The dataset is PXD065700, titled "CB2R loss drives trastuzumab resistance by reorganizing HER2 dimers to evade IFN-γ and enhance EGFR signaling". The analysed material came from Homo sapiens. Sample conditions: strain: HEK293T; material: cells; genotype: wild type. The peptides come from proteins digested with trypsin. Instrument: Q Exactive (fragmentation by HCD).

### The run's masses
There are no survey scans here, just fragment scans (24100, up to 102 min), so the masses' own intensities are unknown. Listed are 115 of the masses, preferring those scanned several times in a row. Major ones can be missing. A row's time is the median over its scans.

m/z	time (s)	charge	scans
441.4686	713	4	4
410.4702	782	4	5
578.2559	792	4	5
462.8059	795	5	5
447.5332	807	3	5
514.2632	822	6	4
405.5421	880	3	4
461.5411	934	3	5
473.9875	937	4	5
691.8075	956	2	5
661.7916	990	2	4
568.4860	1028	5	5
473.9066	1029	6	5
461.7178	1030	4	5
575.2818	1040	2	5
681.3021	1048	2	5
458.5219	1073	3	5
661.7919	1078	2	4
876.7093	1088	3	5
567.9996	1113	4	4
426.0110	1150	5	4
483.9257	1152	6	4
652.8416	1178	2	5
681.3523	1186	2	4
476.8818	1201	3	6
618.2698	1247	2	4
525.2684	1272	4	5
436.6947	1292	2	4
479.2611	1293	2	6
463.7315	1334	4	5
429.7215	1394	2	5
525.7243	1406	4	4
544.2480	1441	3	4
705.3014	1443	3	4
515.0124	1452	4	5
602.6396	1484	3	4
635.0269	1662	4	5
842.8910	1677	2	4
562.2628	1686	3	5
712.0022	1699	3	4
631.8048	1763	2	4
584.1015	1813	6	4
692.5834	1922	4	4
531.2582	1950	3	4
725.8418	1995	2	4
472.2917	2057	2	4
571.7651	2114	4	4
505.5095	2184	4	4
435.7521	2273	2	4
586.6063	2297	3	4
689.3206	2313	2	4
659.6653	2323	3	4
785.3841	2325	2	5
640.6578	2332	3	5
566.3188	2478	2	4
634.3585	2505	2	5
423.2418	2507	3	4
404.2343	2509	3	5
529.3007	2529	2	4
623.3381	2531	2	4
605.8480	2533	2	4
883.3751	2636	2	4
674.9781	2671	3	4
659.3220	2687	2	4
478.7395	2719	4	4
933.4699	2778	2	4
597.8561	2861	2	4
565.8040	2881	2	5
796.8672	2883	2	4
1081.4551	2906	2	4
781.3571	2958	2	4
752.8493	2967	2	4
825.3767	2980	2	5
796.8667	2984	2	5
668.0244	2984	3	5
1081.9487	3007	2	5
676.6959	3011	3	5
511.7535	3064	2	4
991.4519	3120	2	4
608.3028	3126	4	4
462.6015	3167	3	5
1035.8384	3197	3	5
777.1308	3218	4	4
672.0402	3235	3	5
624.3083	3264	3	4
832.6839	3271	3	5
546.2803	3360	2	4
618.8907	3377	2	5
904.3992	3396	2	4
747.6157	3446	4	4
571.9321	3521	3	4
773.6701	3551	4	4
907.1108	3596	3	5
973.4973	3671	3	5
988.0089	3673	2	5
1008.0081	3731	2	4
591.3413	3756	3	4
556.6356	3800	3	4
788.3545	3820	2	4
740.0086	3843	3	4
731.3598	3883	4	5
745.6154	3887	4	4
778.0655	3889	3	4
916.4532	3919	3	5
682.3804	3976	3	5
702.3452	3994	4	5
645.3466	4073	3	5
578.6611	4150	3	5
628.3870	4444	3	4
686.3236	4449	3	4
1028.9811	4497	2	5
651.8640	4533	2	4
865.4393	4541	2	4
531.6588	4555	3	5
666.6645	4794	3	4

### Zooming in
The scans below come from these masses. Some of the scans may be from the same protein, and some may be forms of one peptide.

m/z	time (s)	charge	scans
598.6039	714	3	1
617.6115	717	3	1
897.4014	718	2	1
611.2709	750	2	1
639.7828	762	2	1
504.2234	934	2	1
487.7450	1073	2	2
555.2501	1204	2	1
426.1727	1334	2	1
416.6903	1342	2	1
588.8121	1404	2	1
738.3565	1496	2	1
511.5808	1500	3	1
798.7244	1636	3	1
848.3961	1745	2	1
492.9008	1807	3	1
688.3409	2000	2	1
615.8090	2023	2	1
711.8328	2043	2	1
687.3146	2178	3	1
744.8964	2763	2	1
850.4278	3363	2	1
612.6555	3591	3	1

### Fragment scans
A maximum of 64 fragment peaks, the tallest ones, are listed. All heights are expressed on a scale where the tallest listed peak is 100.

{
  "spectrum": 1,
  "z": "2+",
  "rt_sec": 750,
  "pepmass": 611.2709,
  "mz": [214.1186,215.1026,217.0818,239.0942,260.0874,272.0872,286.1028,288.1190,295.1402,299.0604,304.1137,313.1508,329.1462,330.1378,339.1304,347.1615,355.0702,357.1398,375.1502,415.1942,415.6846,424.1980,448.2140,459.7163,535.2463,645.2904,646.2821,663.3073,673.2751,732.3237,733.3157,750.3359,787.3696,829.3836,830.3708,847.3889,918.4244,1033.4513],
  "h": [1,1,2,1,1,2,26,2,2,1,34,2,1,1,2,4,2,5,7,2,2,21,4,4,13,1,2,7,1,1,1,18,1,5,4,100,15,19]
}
Peptide: STDAPSQSTGDR (confidence 0.99)
From: Trinucleotide repeat-containing gene 6B protein (TNRC6B, Q9UPQ9)
Peak assignments:
- y8, 847.3889
- b3, 304.1137
- b3-H2O, 286.1028
- y8²⁺, 424.1980
- y10, 1033.4513
- y7, 750.3359
- y9, 918.4244
- y5, 535.2463
- y6, 663.3073
- b4, 375.1502
- y8-H2O, 829.3836
- b4-H2O, 357.1398
- y4, 448.2140
- y9²⁺, 459.7163
- y8-NH3²⁺, 415.6846
- PSQ internal, 313.1508
- y6-NH3, 646.2821
- TDA internal, 288.1190
- y8-H2O²⁺, 415.1942
- TD internal, 217.0818
- PSQ-H2O internal, 295.1402
- y7-NH3, 733.3157
- y7-H2O, 732.3237
- y6-H2O, 645.2904
- y3-NH3, 330.1378

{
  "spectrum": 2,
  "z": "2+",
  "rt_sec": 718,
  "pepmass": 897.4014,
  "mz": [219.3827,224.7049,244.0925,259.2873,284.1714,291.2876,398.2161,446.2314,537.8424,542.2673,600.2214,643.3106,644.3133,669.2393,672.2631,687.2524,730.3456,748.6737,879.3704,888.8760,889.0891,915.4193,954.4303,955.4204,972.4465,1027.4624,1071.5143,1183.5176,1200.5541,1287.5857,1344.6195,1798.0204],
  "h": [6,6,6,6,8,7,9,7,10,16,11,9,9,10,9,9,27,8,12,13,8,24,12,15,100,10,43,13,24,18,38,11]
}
Peptide: SSSSTGSEVGGQSTGSNHK (confidence 0.99)
From: Trinucleotide repeat-containing gene 6B protein (TNRC6B, Q9UPQ9)
Peak assignments:
- y10, 972.4465
- y11, 1071.5143
- y14, 1344.6195
- y7, 730.3456
- y12, 1200.5541
- y9, 915.4193
- y13, 1287.5857
- y5, 542.2673
- y10-NH3, 955.4204
- precursor-NH3²⁺, 888.8760
- y12-NH3, 1183.5176
- y10-H2O, 954.4303
- b10, 879.3704
- y6, 643.3106
- y3, 398.2161
- y2, 284.1714
- b3-H2O, 244.0925

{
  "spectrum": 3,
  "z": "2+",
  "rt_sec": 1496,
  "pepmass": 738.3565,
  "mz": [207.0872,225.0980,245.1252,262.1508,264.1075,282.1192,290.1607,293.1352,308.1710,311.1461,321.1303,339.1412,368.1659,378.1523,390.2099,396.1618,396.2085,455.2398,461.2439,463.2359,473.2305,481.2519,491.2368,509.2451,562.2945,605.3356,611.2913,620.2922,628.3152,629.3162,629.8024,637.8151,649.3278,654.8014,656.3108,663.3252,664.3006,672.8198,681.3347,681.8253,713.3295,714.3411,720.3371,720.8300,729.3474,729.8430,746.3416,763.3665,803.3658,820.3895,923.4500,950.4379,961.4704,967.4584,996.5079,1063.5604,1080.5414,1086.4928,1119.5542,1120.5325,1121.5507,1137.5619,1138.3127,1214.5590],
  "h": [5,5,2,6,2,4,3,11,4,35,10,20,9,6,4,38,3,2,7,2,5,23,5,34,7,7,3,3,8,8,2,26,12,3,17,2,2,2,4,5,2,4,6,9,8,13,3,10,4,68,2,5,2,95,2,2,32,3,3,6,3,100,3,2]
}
Peptide: GGSHGLFGNSTAQSR (confidence 0.99)
From: Trinucleotide repeat-containing gene 6B protein (TNRC6B, Q9UPQ9)
Peak assignments:
- y11, 1137.5619
- y9, 967.4584
- y8, 820.3895
- b5, 396.1618
- a4, 311.1461
- b6, 509.2451
- y10, 1080.5414
- y12²⁺, 637.8151
- a6, 481.2519
- b4, 339.1412
- b7, 656.3108
- precursor-NH3²⁺, 729.8430
- y6, 649.3278
- y7, 763.3665
- b4-H2O, 321.1303
- a5, 368.1659
- precursor-H2O²⁺, 729.3474
- a7, 628.3152
- y4, 461.2439
- y5, 562.2945
- b5-H2O, 378.1523
- y2, 262.1508
- y11-NH3, 1120.5325
- b6-H2O, 491.2368
- SH internal, 225.0980
- y9-NH3, 950.4379
- SH-H2O internal, 207.0872
- y13²⁺, 681.3347
- HGL internal, 308.1710
- y8-NH3, 803.3658
- y3, 390.2099
- GSH internal, 282.1192
- y7-NH3, 746.3416
- b12, 1086.4928
- y11-H2O, 1119.5542
- b13, 1214.5590
- y13-NH3²⁺, 672.8198
- b8, 713.3295
- HGLF internal, 455.2398
- GSH-H2O internal, 264.1075
- y2-NH3, 245.1252

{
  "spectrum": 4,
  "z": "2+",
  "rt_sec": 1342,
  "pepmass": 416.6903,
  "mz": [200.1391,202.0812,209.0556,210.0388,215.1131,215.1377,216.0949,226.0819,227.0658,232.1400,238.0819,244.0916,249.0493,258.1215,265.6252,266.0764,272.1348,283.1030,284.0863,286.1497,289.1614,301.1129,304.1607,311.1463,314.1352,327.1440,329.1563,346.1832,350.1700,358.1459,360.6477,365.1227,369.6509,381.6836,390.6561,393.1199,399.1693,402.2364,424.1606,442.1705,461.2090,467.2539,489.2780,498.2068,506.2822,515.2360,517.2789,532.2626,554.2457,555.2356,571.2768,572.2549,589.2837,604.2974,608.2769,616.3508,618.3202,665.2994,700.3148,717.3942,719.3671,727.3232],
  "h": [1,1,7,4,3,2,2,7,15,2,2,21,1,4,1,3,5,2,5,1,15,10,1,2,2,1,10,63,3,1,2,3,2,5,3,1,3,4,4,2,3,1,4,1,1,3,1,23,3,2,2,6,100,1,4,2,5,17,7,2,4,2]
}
Peptide: DQGWGGGR (confidence 0.99)
From: Trinucleotide repeat-containing gene 6B protein (TNRC6B, Q9UPQ9)
Peak assignments:
- y6, 589.2837
- y4, 346.1832
- y5, 532.2626
- b2, 244.0916
- y3, 289.1614
- b2-NH3, 227.0658
- y4-NH3, 329.1563
- b3, 301.1129
- b2-H2O, 226.0819
- y7-NH3, 700.3148
- y6-NH3, 572.2549
- y3-NH3, 272.1348
- b3-NH3, 284.0863
- y5-NH3²⁺, 258.1215
- y2-NH3, 215.1131
- y5-NH3, 515.2360
- a2, 216.0949
- y2, 232.1400
- b3-H2O, 283.1030

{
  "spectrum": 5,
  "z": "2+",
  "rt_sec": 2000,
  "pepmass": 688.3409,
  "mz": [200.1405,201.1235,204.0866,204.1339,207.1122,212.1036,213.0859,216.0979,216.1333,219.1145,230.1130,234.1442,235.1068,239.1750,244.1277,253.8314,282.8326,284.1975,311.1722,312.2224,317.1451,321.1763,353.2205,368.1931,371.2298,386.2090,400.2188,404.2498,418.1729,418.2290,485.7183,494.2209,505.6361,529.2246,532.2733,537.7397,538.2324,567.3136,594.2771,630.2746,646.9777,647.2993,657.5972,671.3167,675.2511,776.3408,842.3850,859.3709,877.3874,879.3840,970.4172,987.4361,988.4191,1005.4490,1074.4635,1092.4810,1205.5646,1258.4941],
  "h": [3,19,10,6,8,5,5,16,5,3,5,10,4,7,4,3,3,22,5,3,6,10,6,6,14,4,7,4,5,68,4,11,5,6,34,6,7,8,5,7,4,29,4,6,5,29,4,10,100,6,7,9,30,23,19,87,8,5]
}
Peptide: GLLSQTEDNPSSK (confidence 0.99)
From: Trinucleotide repeat-containing gene 6B protein (TNRC6B, Q9UPQ9)
Peak assignments:
- y8, 877.3874
- y10, 1092.4810
- y4, 418.2290
- y5, 532.2733
- y9-NH3, 988.4191
- y6, 647.2993
- y7, 776.3408
- y9, 1005.4490
- b3, 284.1975
- LS internal, 201.1235
- y10-H2O, 1074.4635
- SQ internal, 216.0979
- b4, 371.2298
- y9-H2O²⁺, 494.2209
- y3, 321.1763
- y2, 234.1442
- y8-H2O, 859.3709
- y9-H2O, 987.4361
- y11, 1205.5646
- y4-H2O, 400.2188
- y6-NH3, 630.2746
- y10-NH3²⁺, 538.2324
- y10-H2O²⁺, 537.7397
- b4-H2O, 353.2205
- SQT internal, 317.1451
- y2-H2O, 216.1333
- QT internal, 230.1130
- NP internal, 212.1036
- y11-H2O²⁺, 594.2771

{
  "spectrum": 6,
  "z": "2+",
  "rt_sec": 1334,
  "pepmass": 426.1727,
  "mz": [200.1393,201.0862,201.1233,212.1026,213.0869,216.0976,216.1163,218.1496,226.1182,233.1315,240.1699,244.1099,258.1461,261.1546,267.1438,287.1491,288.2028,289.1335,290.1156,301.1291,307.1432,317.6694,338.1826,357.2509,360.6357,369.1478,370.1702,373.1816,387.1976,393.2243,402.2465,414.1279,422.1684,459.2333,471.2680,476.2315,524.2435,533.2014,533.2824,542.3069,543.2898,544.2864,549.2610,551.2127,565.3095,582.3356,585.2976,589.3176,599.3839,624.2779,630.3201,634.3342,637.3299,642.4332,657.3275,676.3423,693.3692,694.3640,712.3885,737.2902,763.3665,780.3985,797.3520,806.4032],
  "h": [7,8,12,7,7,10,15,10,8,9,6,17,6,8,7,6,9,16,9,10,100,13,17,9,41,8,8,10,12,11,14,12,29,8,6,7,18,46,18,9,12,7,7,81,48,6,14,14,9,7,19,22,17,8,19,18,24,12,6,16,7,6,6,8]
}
Peptide: GGWEDC(cam)K (confidence 0.95)
From: Trinucleotide repeat-containing gene 6B protein (TNRC6B, Q9UPQ9)
Peak assignments:
- y2, 307.1432
- y4, 551.2127
- y4-H2O, 533.2014
- y5-NH3²⁺, 360.6357
- y3, 422.1684
- y5, 737.2902
- y2-H2O, 289.1335
- b3, 301.1291
- y2-NH3, 290.1156
- y5²⁺, 369.1478

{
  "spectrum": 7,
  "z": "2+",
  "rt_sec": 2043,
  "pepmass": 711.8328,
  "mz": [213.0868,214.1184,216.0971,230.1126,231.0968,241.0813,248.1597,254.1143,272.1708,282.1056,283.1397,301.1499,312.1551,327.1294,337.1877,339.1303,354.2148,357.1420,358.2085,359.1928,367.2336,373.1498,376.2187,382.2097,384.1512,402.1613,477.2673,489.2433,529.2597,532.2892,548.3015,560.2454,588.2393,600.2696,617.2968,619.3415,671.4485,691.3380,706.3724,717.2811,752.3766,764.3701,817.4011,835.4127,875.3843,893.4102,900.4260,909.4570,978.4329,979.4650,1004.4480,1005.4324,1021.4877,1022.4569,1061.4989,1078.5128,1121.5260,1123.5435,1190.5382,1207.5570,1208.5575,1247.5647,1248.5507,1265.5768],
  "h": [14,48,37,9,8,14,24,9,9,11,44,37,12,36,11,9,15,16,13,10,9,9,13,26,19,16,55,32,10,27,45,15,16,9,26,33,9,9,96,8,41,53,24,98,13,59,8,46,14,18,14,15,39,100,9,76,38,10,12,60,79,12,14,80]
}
Peptide: (cam)-GTEGWESAATQTK (confidence 0.75) or another sequence or form (confidence 0.25)
From: Trinucleotide repeat-containing gene 6B protein (TNRC6B, Q9UPQ9), if the peptide is right
Peak assignments:
- y8, 835.4127
- y7, 706.3724
- y11 isotope, 1208.5575
- y10, 1078.5128
- y11, 1207.5570
- y4, 477.2673
- y5, 548.3015
- ATQ-H2O internal, 283.1397
- y9, 1021.4877
- b2, 216.0971
- ATQ internal, 301.1499
- b3-H2O, 327.1294
- y6, 619.3415
- y2, 248.1597
- y8-H2O, 817.4011
- b4-H2O, 384.1512
- b5, 588.2393
- b4, 402.1613
- a5, 560.2454
- TE-H2O internal, 213.0868
- y3, 376.2187
- y3-H2O, 358.2085
- y11-NH3, 1190.5382
- y3-NH3, 359.1928
- EGW internal, 373.1498
- TQ internal, 230.1126
- TE internal, 231.0968
- b6, 717.2811

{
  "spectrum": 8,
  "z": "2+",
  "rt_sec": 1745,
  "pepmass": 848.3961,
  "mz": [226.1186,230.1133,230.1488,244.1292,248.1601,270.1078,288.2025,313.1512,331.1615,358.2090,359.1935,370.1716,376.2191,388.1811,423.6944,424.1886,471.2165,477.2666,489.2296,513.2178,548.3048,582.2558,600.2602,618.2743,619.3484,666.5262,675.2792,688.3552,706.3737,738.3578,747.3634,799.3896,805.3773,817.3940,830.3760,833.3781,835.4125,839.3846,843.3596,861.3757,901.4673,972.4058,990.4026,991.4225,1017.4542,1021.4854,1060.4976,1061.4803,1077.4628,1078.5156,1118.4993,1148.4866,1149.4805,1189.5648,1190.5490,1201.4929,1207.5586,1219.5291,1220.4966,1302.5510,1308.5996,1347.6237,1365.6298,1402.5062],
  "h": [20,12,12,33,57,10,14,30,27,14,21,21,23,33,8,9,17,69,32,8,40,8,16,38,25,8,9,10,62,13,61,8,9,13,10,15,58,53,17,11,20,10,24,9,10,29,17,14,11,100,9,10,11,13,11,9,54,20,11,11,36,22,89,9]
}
Peptide: SDKGTEGWESAATQTK (confidence 0.99)
From: Trinucleotide repeat-containing gene 6B protein (TNRC6B, Q9UPQ9)
Peak assignments:
- y10, 1078.5156
- y13, 1365.6298
- y4, 477.2666
- y7, 706.3737
- y14²⁺, 747.3634
- y8, 835.4125
- y2, 248.1601
- y11, 1207.5586
- precursor-H2O²⁺, 839.3846
- y5, 548.3048
- b6, 618.2743
- y12, 1308.5996
- DK internal, 244.1292
- b4, 388.1811
- b5, 489.2296
- b3-H2O, 313.1512
- y9, 1021.4854
- b3, 331.1615
- y6, 619.3484
- b9, 990.4026
- y3, 376.2191
- y13-H2O, 1347.6237
- y3-NH3, 359.1935
- b4-H2O, 370.1716
- b12, 1219.5291
- b8-H2O, 843.3596
- b5-H2O, 471.2165
- y10-H2O, 1060.4976
- b6-H2O, 600.2602
- a8, 833.3781
- y3-H2O, 358.2090
- y10-NH3, 1061.4803
- y8-H2O, 817.3940
- y14-H2O²⁺, 738.3578
- TQ internal, 230.1133
- y2-H2O, 230.1488
- b10, 1077.4628
- b13-H2O, 1302.5510
- b11 isotope, 1149.4805
- b8, 861.3757
- b11, 1148.4866
- y7-H2O, 688.3552
- b9-H2O, 972.4058

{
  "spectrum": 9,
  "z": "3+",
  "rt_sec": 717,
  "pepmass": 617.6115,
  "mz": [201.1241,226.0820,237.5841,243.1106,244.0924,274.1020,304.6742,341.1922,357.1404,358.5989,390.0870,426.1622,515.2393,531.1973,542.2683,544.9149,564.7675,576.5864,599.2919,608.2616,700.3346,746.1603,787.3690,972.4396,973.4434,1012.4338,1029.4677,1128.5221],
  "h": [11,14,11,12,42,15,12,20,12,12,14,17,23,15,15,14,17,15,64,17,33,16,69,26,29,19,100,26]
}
Peptide: SSSSTGSEVGGQSTGSNH(cam)K (confidence 0.35) or another sequence or form (confidence 0.65)
From: Trinucleotide repeat-containing gene 6B protein (TNRC6B, Q9UPQ9), if the peptide is right
Peak assignments:
- y10, 1029.4677
- y7, 787.3690
- y5, 599.2919
- b3-H2O, 244.0924
- y6, 700.3346
- y9 isotope, 973.4434
- y9, 972.4396
- y11, 1128.5221
- y10²⁺, 515.2393
- y2, 341.1922
- y10-NH3, 1012.4338
- y11²⁺, 564.7675
- y4, 542.2683
- GSE internal, 274.1020

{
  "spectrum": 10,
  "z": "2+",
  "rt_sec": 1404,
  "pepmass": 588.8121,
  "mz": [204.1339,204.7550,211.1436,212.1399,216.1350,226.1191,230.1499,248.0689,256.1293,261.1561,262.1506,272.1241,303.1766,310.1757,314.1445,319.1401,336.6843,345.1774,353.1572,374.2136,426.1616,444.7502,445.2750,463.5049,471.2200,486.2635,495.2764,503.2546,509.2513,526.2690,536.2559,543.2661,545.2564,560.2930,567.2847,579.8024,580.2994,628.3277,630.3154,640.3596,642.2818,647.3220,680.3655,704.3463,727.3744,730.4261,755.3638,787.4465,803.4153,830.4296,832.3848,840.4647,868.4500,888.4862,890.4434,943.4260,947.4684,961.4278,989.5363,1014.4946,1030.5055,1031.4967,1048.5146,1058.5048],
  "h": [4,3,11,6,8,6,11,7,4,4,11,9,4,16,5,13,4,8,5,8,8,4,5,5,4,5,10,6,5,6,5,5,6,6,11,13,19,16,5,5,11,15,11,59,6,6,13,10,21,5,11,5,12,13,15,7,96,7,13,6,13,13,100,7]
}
Peptide: KTGSVGSWGAAR (confidence 0.99)
From: Trinucleotide repeat-containing gene 6B protein (TNRC6B, Q9UPQ9)
Peak assignments:
- y11, 1048.5146
- y10, 947.4684
- y7, 704.3463
- precursor-NH3²⁺, 580.2994
- y9, 890.4434
- y6, 647.3220
- y11-NH3, 1031.4967
- y11-H2O, 1030.5055
- precursor-H2O²⁺, 579.8024
- b2, 230.1499
- y4, 374.2136
- TGSV internal, 345.1774
- y5, 560.2930
- b2-H2O, 212.1399
- y5-NH3, 543.2661

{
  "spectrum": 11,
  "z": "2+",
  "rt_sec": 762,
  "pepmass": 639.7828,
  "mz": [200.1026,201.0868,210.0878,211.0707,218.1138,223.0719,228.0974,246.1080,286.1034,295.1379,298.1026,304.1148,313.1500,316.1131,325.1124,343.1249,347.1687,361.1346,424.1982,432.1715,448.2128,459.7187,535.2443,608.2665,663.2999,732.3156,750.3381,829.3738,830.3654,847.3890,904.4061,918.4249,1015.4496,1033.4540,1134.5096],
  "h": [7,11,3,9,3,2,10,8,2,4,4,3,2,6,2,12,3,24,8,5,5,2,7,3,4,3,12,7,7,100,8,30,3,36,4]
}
Against scan 1, this peptide measures about 57.02 Da heavier. The peaks in common include scan 1's y5, y6, y7, y8, y8²⁺, y9, y9²⁺ and y10. Shifted by that mass: that scan's b3 to 361.1346, b4 to 432.1715.
Peptide: (cam)-STDAPSQSTGDR (confidence 0.85) or another sequence or form (confidence 0.15)
From: Trinucleotide repeat-containing gene 6B protein (TNRC6B, Q9UPQ9)
Peak assignments:
- y8, 847.3890
- y10, 1033.4540
- y9, 918.4249
- b3, 361.1346
- b3-H2O, 343.1249
- y7, 750.3381
- b2-H2O, 228.0974
- b2, 246.1080
- y8²⁺, 424.1982
- y5, 535.2443
- y8-NH3, 830.3654
- y8-H2O, 829.3738
- b4, 432.1715
- y4, 448.2128
- PSQ-H2O internal, 295.1379
- y6, 663.2999
- y11, 1134.5096
- y3, 347.1687
- a2, 218.1138
- y10-H2O, 1015.4496
- y9²⁺, 459.7187
- PSQ internal, 313.1500

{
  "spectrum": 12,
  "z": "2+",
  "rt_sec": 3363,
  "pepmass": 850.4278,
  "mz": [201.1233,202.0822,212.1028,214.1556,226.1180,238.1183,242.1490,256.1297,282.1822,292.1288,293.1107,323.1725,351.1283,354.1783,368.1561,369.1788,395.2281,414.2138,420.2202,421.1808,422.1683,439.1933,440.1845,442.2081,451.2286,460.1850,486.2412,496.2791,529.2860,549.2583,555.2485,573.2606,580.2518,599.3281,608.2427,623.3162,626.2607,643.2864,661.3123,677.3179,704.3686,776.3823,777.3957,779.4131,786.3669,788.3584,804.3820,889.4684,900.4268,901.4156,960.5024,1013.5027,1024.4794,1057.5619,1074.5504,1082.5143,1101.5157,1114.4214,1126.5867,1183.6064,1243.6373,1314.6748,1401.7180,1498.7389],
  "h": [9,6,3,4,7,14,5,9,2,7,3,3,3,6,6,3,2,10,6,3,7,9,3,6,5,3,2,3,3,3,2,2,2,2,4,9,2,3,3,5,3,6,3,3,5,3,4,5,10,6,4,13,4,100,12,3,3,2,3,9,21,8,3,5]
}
Peptide: SNPSAWPALVQEGTSR (confidence 0.99)
From: Trinucleotide repeat-containing gene 6B protein (TNRC6B, Q9UPQ9)
Peak assignments:
- y10, 1057.5619
- y11, 1243.6373
- PSA-H2O internal, 238.1183
- b5-H2O, 439.1933
- PSA internal, 256.1297
- y12, 1314.6748
- b2, 202.0822
- y7, 776.3823
- b4-H2O, 368.1561
- PSAW internal, 442.2081
- y4, 420.2202
- y8, 889.4684
- y6, 677.3179
- y14, 1498.7389
- y9, 960.5024
- b5-NH3, 440.1845
- y13, 1401.7180
- b6, 643.2864
- y10²⁺, 529.2860
- y5, 549.2583
- NP internal, 212.1028
- b6-NH3, 626.2607
- PAL internal, 282.1822

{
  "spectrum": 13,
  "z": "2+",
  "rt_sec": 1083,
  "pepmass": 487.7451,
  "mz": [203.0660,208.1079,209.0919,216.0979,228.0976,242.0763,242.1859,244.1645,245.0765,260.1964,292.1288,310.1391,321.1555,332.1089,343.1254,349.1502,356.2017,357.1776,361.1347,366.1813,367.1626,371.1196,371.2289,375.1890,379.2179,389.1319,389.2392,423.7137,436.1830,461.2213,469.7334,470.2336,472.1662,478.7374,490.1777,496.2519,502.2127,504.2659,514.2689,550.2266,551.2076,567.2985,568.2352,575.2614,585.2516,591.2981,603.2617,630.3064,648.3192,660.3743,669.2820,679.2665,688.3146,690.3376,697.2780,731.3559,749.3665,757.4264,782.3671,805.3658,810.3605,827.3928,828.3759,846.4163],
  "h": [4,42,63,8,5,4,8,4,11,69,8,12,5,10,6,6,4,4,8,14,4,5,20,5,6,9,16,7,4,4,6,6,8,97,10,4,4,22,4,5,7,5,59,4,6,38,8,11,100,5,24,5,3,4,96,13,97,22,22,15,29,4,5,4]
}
Peptide: QPTGSDELK (confidence 0.99)
From: Trinucleotide repeat-containing gene 6B protein (TNRC6B, Q9UPQ9)
Peak assignments:
- y6, 648.3192
- precursor-H2O²⁺, 478.7374
- y7, 749.3665
- b7-H2O, 697.2780
- y2, 260.1964
- b2-NH3, 209.0919
- b6-H2O, 568.2352
- b2-H2O, 208.1079
- y5, 591.2981
- b8-H2O, 810.3605
- y4, 504.2659
- y3-H2O, 371.2289
- y3, 389.2392
- y7-H2O, 731.3559
- b3-NH3, 310.1391
- DE internal, 245.0765
- y6-H2O, 630.3064
- SDE internal, 332.1089
- GSDE internal, 389.1319
- y2-H2O, 242.1859
- TGSD internal, 361.1347
- y8²⁺, 423.7137
- b8, 828.3759
- y7²⁺, 375.1890
- SD internal, 203.0660
- b4-NH3, 367.1626
- y8, 846.4163

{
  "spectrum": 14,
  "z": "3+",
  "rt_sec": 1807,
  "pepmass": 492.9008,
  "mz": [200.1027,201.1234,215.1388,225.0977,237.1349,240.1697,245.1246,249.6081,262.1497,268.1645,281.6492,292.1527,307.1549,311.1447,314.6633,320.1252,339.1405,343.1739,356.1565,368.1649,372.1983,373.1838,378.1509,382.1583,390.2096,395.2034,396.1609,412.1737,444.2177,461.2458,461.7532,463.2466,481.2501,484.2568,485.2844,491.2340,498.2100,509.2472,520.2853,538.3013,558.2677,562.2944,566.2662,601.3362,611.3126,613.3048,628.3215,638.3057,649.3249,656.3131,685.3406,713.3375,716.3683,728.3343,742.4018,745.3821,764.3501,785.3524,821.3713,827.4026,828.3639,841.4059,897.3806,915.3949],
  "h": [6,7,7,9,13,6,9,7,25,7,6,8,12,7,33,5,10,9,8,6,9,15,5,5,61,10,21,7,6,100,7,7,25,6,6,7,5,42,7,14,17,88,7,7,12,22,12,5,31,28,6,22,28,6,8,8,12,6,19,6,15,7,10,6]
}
Against scan 3, the neutral mass is about 0.98 Da heavier. The peaks in common include scan 3's b6, b7, b8, y2, y3, y4, y5 and y6. Shifted by that mass, divided by the ion's charge: that scan's y7 to 764.3501, y8 to 821.3713, y12²⁺ to 638.3057.
Peptide: GGSHGLFGN(deam)STAQSR (confidence 0.99)
From: Trinucleotide repeat-containing gene 6B protein (TNRC6B, Q9UPQ9)
Peak assignments:
- y4, 461.2458
- y5, 562.2944
- y3, 390.2096
- b6, 509.2472
- y6, 649.3249
- b7, 656.3131
- y2, 262.1497
- a6, 481.2501
- b8, 713.3375
- b5, 396.1609
- y8, 821.3713
- y3-NH3, 373.1838
- b9, 828.3639
- a7, 628.3215
- y7, 764.3501
- b4, 339.1405
- SHGL internal, 395.2034
- b10-H2O, 897.3806
- y2-NH3, 245.1246
- y3-H2O, 372.1983
- SH internal, 225.0977
- a4, 311.1447
- b6-H2O, 491.2340
- y4-NH3, 444.2177
- b10, 915.3949
- AQ internal, 200.1027
- a5, 368.1649
- a8, 685.3406
- y5²⁺, 281.6492
- y12²⁺, 638.3057
- b5-H2O, 378.1509
- FGN(deam) internal, 320.1252

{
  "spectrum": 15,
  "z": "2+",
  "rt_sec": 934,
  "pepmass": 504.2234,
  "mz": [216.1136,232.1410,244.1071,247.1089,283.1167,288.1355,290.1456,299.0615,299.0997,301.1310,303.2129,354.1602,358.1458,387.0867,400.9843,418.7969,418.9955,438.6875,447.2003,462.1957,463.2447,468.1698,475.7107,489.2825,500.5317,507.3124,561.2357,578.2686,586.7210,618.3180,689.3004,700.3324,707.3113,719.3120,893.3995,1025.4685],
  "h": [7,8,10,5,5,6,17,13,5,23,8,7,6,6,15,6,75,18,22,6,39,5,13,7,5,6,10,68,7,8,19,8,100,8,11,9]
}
Compared with scan 6, the neutral mass is about 156.10 Da heavier. The peaks in common include that scan's b3. Shifted by that mass, divided by the ion's charge: scan 6's y2 to 463.2447 (y3 here), y3 to 578.2686 (y4 here), y4 to 707.3113 (y5 here), y5 to 893.3995 (y6 here), y5²⁺ to 447.2003 (y6²⁺ here).
Peptide: GGWEDC(cam)KR (confidence 0.99)
From: Trinucleotide repeat-containing gene 6B protein (TNRC6B, Q9UPQ9)
Peak assignments:
- y5, 707.3113
- y4, 578.2686
- y3, 463.2447
- b3, 301.1310
- y6²⁺, 447.2003
- y5-H2O, 689.3004
- y6-NH3²⁺, 438.6875
- y7²⁺, 475.7107
- y6, 893.3995
- GW internal, 244.1071
- y4-NH3, 561.2357
- y2, 303.2129
- GW-CO internal, 216.1136
- y5²⁺, 354.1602
- b3-H2O, 283.1167

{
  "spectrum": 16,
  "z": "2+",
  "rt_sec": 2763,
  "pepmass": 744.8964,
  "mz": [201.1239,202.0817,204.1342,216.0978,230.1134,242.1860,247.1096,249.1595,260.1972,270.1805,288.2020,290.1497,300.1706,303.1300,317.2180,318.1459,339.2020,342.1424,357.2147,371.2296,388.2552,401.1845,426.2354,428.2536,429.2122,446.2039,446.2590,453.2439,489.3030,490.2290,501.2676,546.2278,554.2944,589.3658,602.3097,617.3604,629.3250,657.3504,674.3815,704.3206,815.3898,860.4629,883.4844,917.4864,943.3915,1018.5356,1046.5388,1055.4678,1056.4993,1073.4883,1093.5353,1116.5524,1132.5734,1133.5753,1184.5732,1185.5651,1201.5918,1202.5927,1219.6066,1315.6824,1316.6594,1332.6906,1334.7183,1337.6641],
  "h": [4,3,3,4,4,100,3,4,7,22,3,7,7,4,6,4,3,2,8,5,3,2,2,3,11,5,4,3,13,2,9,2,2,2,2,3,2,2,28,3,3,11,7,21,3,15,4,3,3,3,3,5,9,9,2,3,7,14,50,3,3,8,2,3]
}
Peptide: (cam)-VLSNTGWGQTQIK (confidence 0.75) or another sequence or form (confidence 0.25)
From: Trinucleotide repeat-containing gene 6B protein (TNRC6B, Q9UPQ9), if the peptide is right
Peak assignments:
- a2, 242.1860
- y11, 1219.6066
- y6, 674.3815
- b2, 270.1805
- y8, 917.4864
- y9, 1018.5356
- y4, 489.3030
- y7, 860.4629
- y10 isotope, 1133.5753
- y10, 1132.5734
- b3, 357.2147
- y12, 1332.6906
- y2, 260.1972
- y11-H2O, 1201.5918
- y3-NH3, 371.2296
- SNT internal, 303.1300
- NT internal, 216.0978
- LS internal, 201.1239
- QT internal, 230.1134
- y3, 388.2552
- y5, 617.3604
- b3-H2O, 339.2020
- b4-H2O, 453.2439
- SN internal, 202.0817
- y6-NH3, 657.3504
- b5-H2O, 554.2944
- b6, 629.3250

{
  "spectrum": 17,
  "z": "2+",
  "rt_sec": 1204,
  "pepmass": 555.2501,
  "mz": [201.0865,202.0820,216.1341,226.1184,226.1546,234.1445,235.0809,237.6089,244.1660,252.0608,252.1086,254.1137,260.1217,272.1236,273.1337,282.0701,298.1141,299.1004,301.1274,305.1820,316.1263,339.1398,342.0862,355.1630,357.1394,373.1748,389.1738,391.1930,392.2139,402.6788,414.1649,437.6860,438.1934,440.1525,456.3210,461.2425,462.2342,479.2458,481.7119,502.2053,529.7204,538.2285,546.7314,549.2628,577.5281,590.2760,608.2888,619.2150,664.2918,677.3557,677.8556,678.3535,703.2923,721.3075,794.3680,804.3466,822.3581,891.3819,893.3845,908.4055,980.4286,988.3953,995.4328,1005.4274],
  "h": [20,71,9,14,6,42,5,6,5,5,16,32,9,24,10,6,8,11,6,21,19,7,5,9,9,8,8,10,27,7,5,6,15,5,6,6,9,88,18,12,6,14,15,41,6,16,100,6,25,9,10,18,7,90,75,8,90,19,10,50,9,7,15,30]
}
Peptide: NSNWESSASK (confidence 0.99)
From: Trinucleotide repeat-containing gene 6B protein (TNRC6B, Q9UPQ9)
Peak assignments:
- y6, 608.2888
- y5, 479.2458
- y7, 794.3680
- b2, 202.0820
- y8, 908.4055
- y2, 234.1445
- y4, 392.2139
- y3, 305.1820
- b3, 316.1263
- y8-NH3, 891.3819
- y6-H2O, 590.2760
- precursor-NH3²⁺, 546.7314
- b4, 502.2053
- b3-NH3, 299.1004
- NW-CO internal, 273.1337
- y2-H2O, 216.1341
- b3-H2O, 298.1141
- y7-NH3²⁺, 389.1738
- NW internal, 301.1274

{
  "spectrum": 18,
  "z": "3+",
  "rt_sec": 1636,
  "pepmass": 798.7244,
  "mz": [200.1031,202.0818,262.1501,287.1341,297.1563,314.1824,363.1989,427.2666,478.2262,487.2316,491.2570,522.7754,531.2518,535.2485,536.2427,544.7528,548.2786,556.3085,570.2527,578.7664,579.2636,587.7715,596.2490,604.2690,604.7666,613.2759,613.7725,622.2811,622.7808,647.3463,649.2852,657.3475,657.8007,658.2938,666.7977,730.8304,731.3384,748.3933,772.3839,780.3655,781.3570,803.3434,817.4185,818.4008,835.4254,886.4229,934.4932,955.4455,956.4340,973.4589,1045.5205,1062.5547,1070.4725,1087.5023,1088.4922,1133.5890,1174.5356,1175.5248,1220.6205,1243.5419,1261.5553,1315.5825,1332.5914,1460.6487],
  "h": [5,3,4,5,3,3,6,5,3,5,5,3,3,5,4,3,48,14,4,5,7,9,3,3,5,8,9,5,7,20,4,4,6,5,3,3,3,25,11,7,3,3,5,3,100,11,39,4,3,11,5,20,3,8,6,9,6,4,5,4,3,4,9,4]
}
Peptide: (cam)-KGALETDNSNSSAQVSTVGQTSR (confidence 0.50) or K(cam)GALETDNSNSSAQVSTVGQTSR (confidence 0.20) or another sequence or form (confidence 0.30)
From: Trinucleotide repeat-containing gene 6B protein (TNRC6B, Q9UPQ9), if the peptide is right
Peak assignments, taking the likeliest candidate:
- y8, 835.4254
- y5, 548.2786
- y9, 934.4932
- y7, 748.3933
- y10, 1062.5547
- y6, 647.3463
- b5, 556.3085
- b7, 772.3839
- b9, 973.4589
- b8, 886.4229
- b13, 1332.5914
- y11, 1133.5890
- b11²⁺, 587.7715
- b10, 1087.5023
- b12-NH3²⁺, 622.7808
- b15²⁺, 780.3655
- b11-NH3²⁺, 579.2636
- b13-H2O²⁺, 657.8007
- y3, 363.1989
- b11, 1174.5356
- y4, 491.2570
- y10-NH3, 1045.5205
- y8-H2O, 817.4185
- b11-H2O²⁺, 578.7664
- b9²⁺, 487.2316
- b13-NH3²⁺, 658.2938
- b12-H2O²⁺, 622.2811
- y12, 1220.6205
- AQ internal, 200.1031
- b10-H2O²⁺, 535.2485
- b4, 427.2666
- SAQ internal, 287.1341
- b9-H2O, 955.4455
- b14, 1460.6487
- b6, 657.3475
- b13-NH3, 1315.5825
- y2, 262.1501
- b12-H2O, 1243.5419
- y8-NH3, 818.4008
- y10-H2O²⁺, 522.7754
- b12, 1261.5553
- b14²⁺ isotope, 731.3384
- b9-NH3, 956.4340
- b14²⁺, 730.8304
- NS internal, 202.0818
- y5-NH3, 531.2518
- b9-H2O²⁺, 478.2262
- b13²⁺, 666.7977
- b3-NH3, 297.1563
- b3, 314.1824
- b10-NH3, 1070.4725

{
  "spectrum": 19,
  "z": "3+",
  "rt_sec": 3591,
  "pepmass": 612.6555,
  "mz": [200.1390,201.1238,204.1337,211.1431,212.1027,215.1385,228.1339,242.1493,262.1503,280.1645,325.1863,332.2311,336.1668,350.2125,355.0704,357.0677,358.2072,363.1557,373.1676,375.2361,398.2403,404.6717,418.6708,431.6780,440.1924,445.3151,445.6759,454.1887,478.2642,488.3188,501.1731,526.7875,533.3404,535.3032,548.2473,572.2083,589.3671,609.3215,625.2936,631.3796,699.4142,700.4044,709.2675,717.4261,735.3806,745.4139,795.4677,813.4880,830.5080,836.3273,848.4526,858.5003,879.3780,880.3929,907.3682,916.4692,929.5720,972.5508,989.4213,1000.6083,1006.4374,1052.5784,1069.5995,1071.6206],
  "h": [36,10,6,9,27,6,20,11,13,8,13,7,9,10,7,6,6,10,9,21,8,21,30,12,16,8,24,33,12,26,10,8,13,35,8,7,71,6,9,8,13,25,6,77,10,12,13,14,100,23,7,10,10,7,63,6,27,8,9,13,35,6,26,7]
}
Peptide: PTHPDC(cam)QAVLQTLLSR (confidence 0.99)
From: Trinucleotide repeat-containing gene 6B protein (TNRC6B, Q9UPQ9)
Peak assignments:
- y7, 830.5080
- y6, 717.4261
- y5, 589.3671
- b8, 907.3682
- b9, 1006.4374
- b8²⁺, 454.1887
- b7²⁺, 418.6708
- y8, 929.5720
- y4, 488.3188
- y6-NH3, 700.4044
- b8-NH3²⁺, 445.6759
- b7, 836.3273
- y3, 375.2361
- y7-NH3, 813.4880
- y6-H2O, 699.4142
- y2, 262.1503
- y9, 1000.6083
- LQ internal, 242.1493
- y6-H2O²⁺, 350.2125
- LS internal, 201.1238
- PDC(cam)Q internal, 501.1731
- a8, 879.3780
- b9-NH3, 989.4213
- b3, 336.1668
- b5, 548.2473
- PDC(cam)QA internal, 572.2083
- TL internal, 215.1385
- y3-NH3, 358.2072

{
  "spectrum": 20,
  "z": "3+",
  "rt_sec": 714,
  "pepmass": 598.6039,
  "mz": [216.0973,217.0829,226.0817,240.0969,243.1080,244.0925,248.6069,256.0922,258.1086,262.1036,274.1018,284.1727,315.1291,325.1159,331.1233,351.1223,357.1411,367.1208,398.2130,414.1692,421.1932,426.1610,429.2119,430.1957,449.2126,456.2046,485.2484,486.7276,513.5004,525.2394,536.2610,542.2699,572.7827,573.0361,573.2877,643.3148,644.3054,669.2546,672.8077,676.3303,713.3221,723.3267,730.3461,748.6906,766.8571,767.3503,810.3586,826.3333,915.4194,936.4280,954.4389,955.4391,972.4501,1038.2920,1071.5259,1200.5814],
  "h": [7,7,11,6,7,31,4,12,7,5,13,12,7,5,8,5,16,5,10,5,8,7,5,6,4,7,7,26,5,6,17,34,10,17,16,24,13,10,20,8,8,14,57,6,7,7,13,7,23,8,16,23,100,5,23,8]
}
Same neutral mass as scan 2, in a different charge state and at about the same time. Recurring here: that scan's y2, y3, y5, y6, y7, y9, y10 and y11.
Peptide: SSSSTGSEVGGQSTGSNHK (confidence 0.99)
From: Trinucleotide repeat-containing gene 6B protein (TNRC6B, Q9UPQ9)
Peak assignments:
- y10, 972.4501
- y7, 730.3461
- y5, 542.2699
- b3-H2O, 244.0925
- y10²⁺, 486.7276
- y6, 643.3148
- y9, 915.4194
- y11, 1071.5259
- y10-NH3, 955.4391
- y14²⁺, 672.8077
- y11²⁺, 536.2610
- y10-H2O, 954.4389
- y15²⁺, 723.3267
- GSE internal, 274.1018
- y13²⁺, 644.3054
- y17²⁺, 810.3586
- GSE-H2O internal, 256.0922
- y2, 284.1727
- y3, 398.2130
- b4-H2O, 331.1233
- y7-NH3, 713.3221
- y12, 1200.5814
- y8-NH3²⁺, 421.1932
- SE internal, 217.0829
- QS internal, 216.0973
- y16²⁺, 766.8571
- GGQ internal, 243.1080
- y4, 485.2484
- y5-NH3, 525.2394
- b3, 262.1036
- y9-H2O²⁺, 449.2126

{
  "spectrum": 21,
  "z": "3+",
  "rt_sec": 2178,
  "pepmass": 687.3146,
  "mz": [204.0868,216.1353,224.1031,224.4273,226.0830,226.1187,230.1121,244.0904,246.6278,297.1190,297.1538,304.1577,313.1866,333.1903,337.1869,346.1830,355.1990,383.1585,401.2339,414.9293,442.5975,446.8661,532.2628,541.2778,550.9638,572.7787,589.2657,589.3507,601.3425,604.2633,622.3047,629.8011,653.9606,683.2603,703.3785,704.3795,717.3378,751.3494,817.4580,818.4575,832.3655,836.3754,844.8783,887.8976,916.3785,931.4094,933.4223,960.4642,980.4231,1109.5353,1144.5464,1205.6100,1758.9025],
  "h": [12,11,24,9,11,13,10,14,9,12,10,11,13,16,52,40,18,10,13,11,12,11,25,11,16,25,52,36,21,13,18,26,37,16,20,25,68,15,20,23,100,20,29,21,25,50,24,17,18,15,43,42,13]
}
Peptide: TPSSWNENPSKDQGWGGGR (confidence 0.99)
From: Trinucleotide repeat-containing gene 6B protein (TNRC6B, Q9UPQ9)
Peak assignments:
- y8, 832.3655
- y7, 717.3378
- y17²⁺, 931.4094
- y11, 1144.5464
- y4, 346.1830
- y12²⁺, 629.8011
- b8, 916.3785
- y11²⁺, 572.7787
- y5, 532.2628
- y16²⁺, 887.8976
- y9, 960.4642
- y14²⁺, 751.3494
- PSK internal, 313.1866

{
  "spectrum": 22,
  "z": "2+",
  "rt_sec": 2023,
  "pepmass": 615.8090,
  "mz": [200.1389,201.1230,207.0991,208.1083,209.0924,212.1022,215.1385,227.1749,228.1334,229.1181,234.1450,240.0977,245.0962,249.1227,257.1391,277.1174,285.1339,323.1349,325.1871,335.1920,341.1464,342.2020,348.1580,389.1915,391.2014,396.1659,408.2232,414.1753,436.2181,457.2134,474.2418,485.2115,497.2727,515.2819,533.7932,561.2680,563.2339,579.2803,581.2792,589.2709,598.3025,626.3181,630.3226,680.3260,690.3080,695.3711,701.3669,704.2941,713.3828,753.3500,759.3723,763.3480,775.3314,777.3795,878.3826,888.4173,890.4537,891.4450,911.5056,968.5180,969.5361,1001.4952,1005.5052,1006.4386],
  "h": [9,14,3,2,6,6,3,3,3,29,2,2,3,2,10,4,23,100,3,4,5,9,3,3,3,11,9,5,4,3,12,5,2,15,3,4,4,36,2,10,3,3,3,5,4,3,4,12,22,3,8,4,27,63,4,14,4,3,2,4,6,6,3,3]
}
Peptide: EPNLPTPM(ox)TSK (confidence 0.99)
From: Trinucleotide repeat-containing gene 6B protein (TNRC6B, Q9UPQ9)
Peak assignments:
- b3-H2O, 323.1349
- y7, 777.3795
- y5, 579.2803
- y7-CH4SO, 713.3828
- y5-CH4SO, 515.2819
- NL-CO internal, 200.1389
- y7-H2O, 759.3723
- b2-H2O, 209.0924
- PN internal, 212.1022
- b3, 341.1464
- y6, 680.3260
- b4-H2O, 436.2181
- y3, 335.1920
- y8, 890.4537
- y5-H2O, 561.2680
- PNL internal, 325.1871
- y7²⁺, 389.1915
- PM(ox) internal, 245.0962
- NL internal, 228.1334
- y2, 234.1450

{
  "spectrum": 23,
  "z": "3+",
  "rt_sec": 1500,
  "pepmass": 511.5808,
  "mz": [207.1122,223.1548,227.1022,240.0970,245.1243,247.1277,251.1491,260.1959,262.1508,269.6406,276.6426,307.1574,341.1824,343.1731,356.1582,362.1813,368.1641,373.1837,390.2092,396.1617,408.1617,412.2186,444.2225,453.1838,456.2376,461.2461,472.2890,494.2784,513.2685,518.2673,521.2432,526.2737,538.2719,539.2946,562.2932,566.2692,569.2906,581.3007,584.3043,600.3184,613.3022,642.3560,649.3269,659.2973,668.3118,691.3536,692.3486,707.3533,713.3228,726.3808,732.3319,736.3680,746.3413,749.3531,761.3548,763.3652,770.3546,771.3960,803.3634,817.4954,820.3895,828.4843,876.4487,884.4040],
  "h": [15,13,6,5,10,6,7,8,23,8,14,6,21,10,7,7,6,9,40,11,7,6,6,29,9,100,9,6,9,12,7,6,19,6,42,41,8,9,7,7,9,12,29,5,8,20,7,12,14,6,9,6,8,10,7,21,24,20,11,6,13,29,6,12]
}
Relative to scan 3, this peptide measures about 57.02 Da heavier. The peaks in common include that scan's y2, y3, y4, y5, y6, y7 and y8. Moved by the same mass: that scan's b4 to 396.1617, b5 to 453.1838, b6 to 566.2692, b8 to 770.3546.
Peptide: (cam)-GGSHGLFGNSTAQSR (confidence 0.55) or GGSH(cam)GLFGNSTAQSR (confidence 0.20) or another sequence or form (confidence 0.25)
From: Trinucleotide repeat-containing gene 6B protein (TNRC6B, Q9UPQ9), if the peptide is right
Peak assignments, taking the likeliest candidate:
- y4, 461.2461
- y5, 562.2932
- b6, 566.2692
- y3, 390.2092
- y6, 649.3269
- b5, 453.1838
- b8, 770.3546
- y2, 262.1508
- y7, 763.3652
- a6, 538.2719
- y8, 820.3895
- b9, 884.4040
- b4, 396.1617
- y8-NH3, 803.3634
- y2-NH3, 245.1243
- y3-NH3, 373.1837
- y7-NH3, 746.3413
- y11²⁺, 569.2906
- a4, 368.1641
- y4-NH3, 444.2225

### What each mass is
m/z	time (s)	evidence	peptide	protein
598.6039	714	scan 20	SSSSTGSEVGGQSTGSNHK	TNRC6B
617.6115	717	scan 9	SSSSTGSEVGGQSTGSNH(cam)K (only a guess)	TNRC6B, if the peptide is right
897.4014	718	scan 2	SSSSTGSEVGGQSTGSNHK	TNRC6B
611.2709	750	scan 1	STDAPSQSTGDR	TNRC6B
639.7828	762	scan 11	(cam)-STDAPSQSTGDR	TNRC6B
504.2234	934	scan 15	GGWEDC(cam)KR	TNRC6B
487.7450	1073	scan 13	QPTGSDELK	TNRC6B
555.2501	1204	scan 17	NSNWESSASK	TNRC6B
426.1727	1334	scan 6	GGWEDC(cam)K	TNRC6B
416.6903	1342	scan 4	DQGWGGGR	TNRC6B
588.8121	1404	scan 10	KTGSVGSWGAAR	TNRC6B
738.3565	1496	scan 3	GGSHGLFGNSTAQSR	TNRC6B
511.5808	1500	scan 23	(cam)-GGSHGLFGNSTAQSR (uncertain)	TNRC6B, if the peptide is right
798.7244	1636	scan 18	(cam)-KGALETDNSNSSAQVSTVGQTSR (uncertain)	TNRC6B, if the peptide is right
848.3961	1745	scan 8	SDKGTEGWESAATQTK	TNRC6B
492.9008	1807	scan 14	GGSHGLFGN(deam)STAQSR	TNRC6B
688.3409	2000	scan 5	GLLSQTEDNPSSK	TNRC6B
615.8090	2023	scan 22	EPNLPTPM(ox)TSK	TNRC6B
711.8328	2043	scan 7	(cam)-GTEGWESAATQTK (uncertain)	TNRC6B, if the peptide is right
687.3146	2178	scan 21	TPSSWNENPSKDQGWGGGR	TNRC6B
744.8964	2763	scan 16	(cam)-VLSNTGWGQTQIK (uncertain)	TNRC6B, if the peptide is right
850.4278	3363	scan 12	SNPSAWPALVQEGTSR	TNRC6B
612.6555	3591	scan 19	PTHPDC(cam)QAVLQTLLSR	TNRC6B

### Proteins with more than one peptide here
- Scans 1, 2, 3, 4, 5, 6, 8, 10, 11, 12, 13, 14, 15, 17, 19, 20, 21 and 22: 15 peptides of Trinucleotide repeat-containing gene 6B protein (TNRC6B, Q9UPQ9). These scans cover residues 306-321, 406-429, 513-521, 561-579, 595-610, 646-661, 718-736, 758-767, 795-802, 922-932, 1070-1082 and 1195-1209 of its 1833 residues. Scans 7, 9, 16, 18 and 23 may belong here too.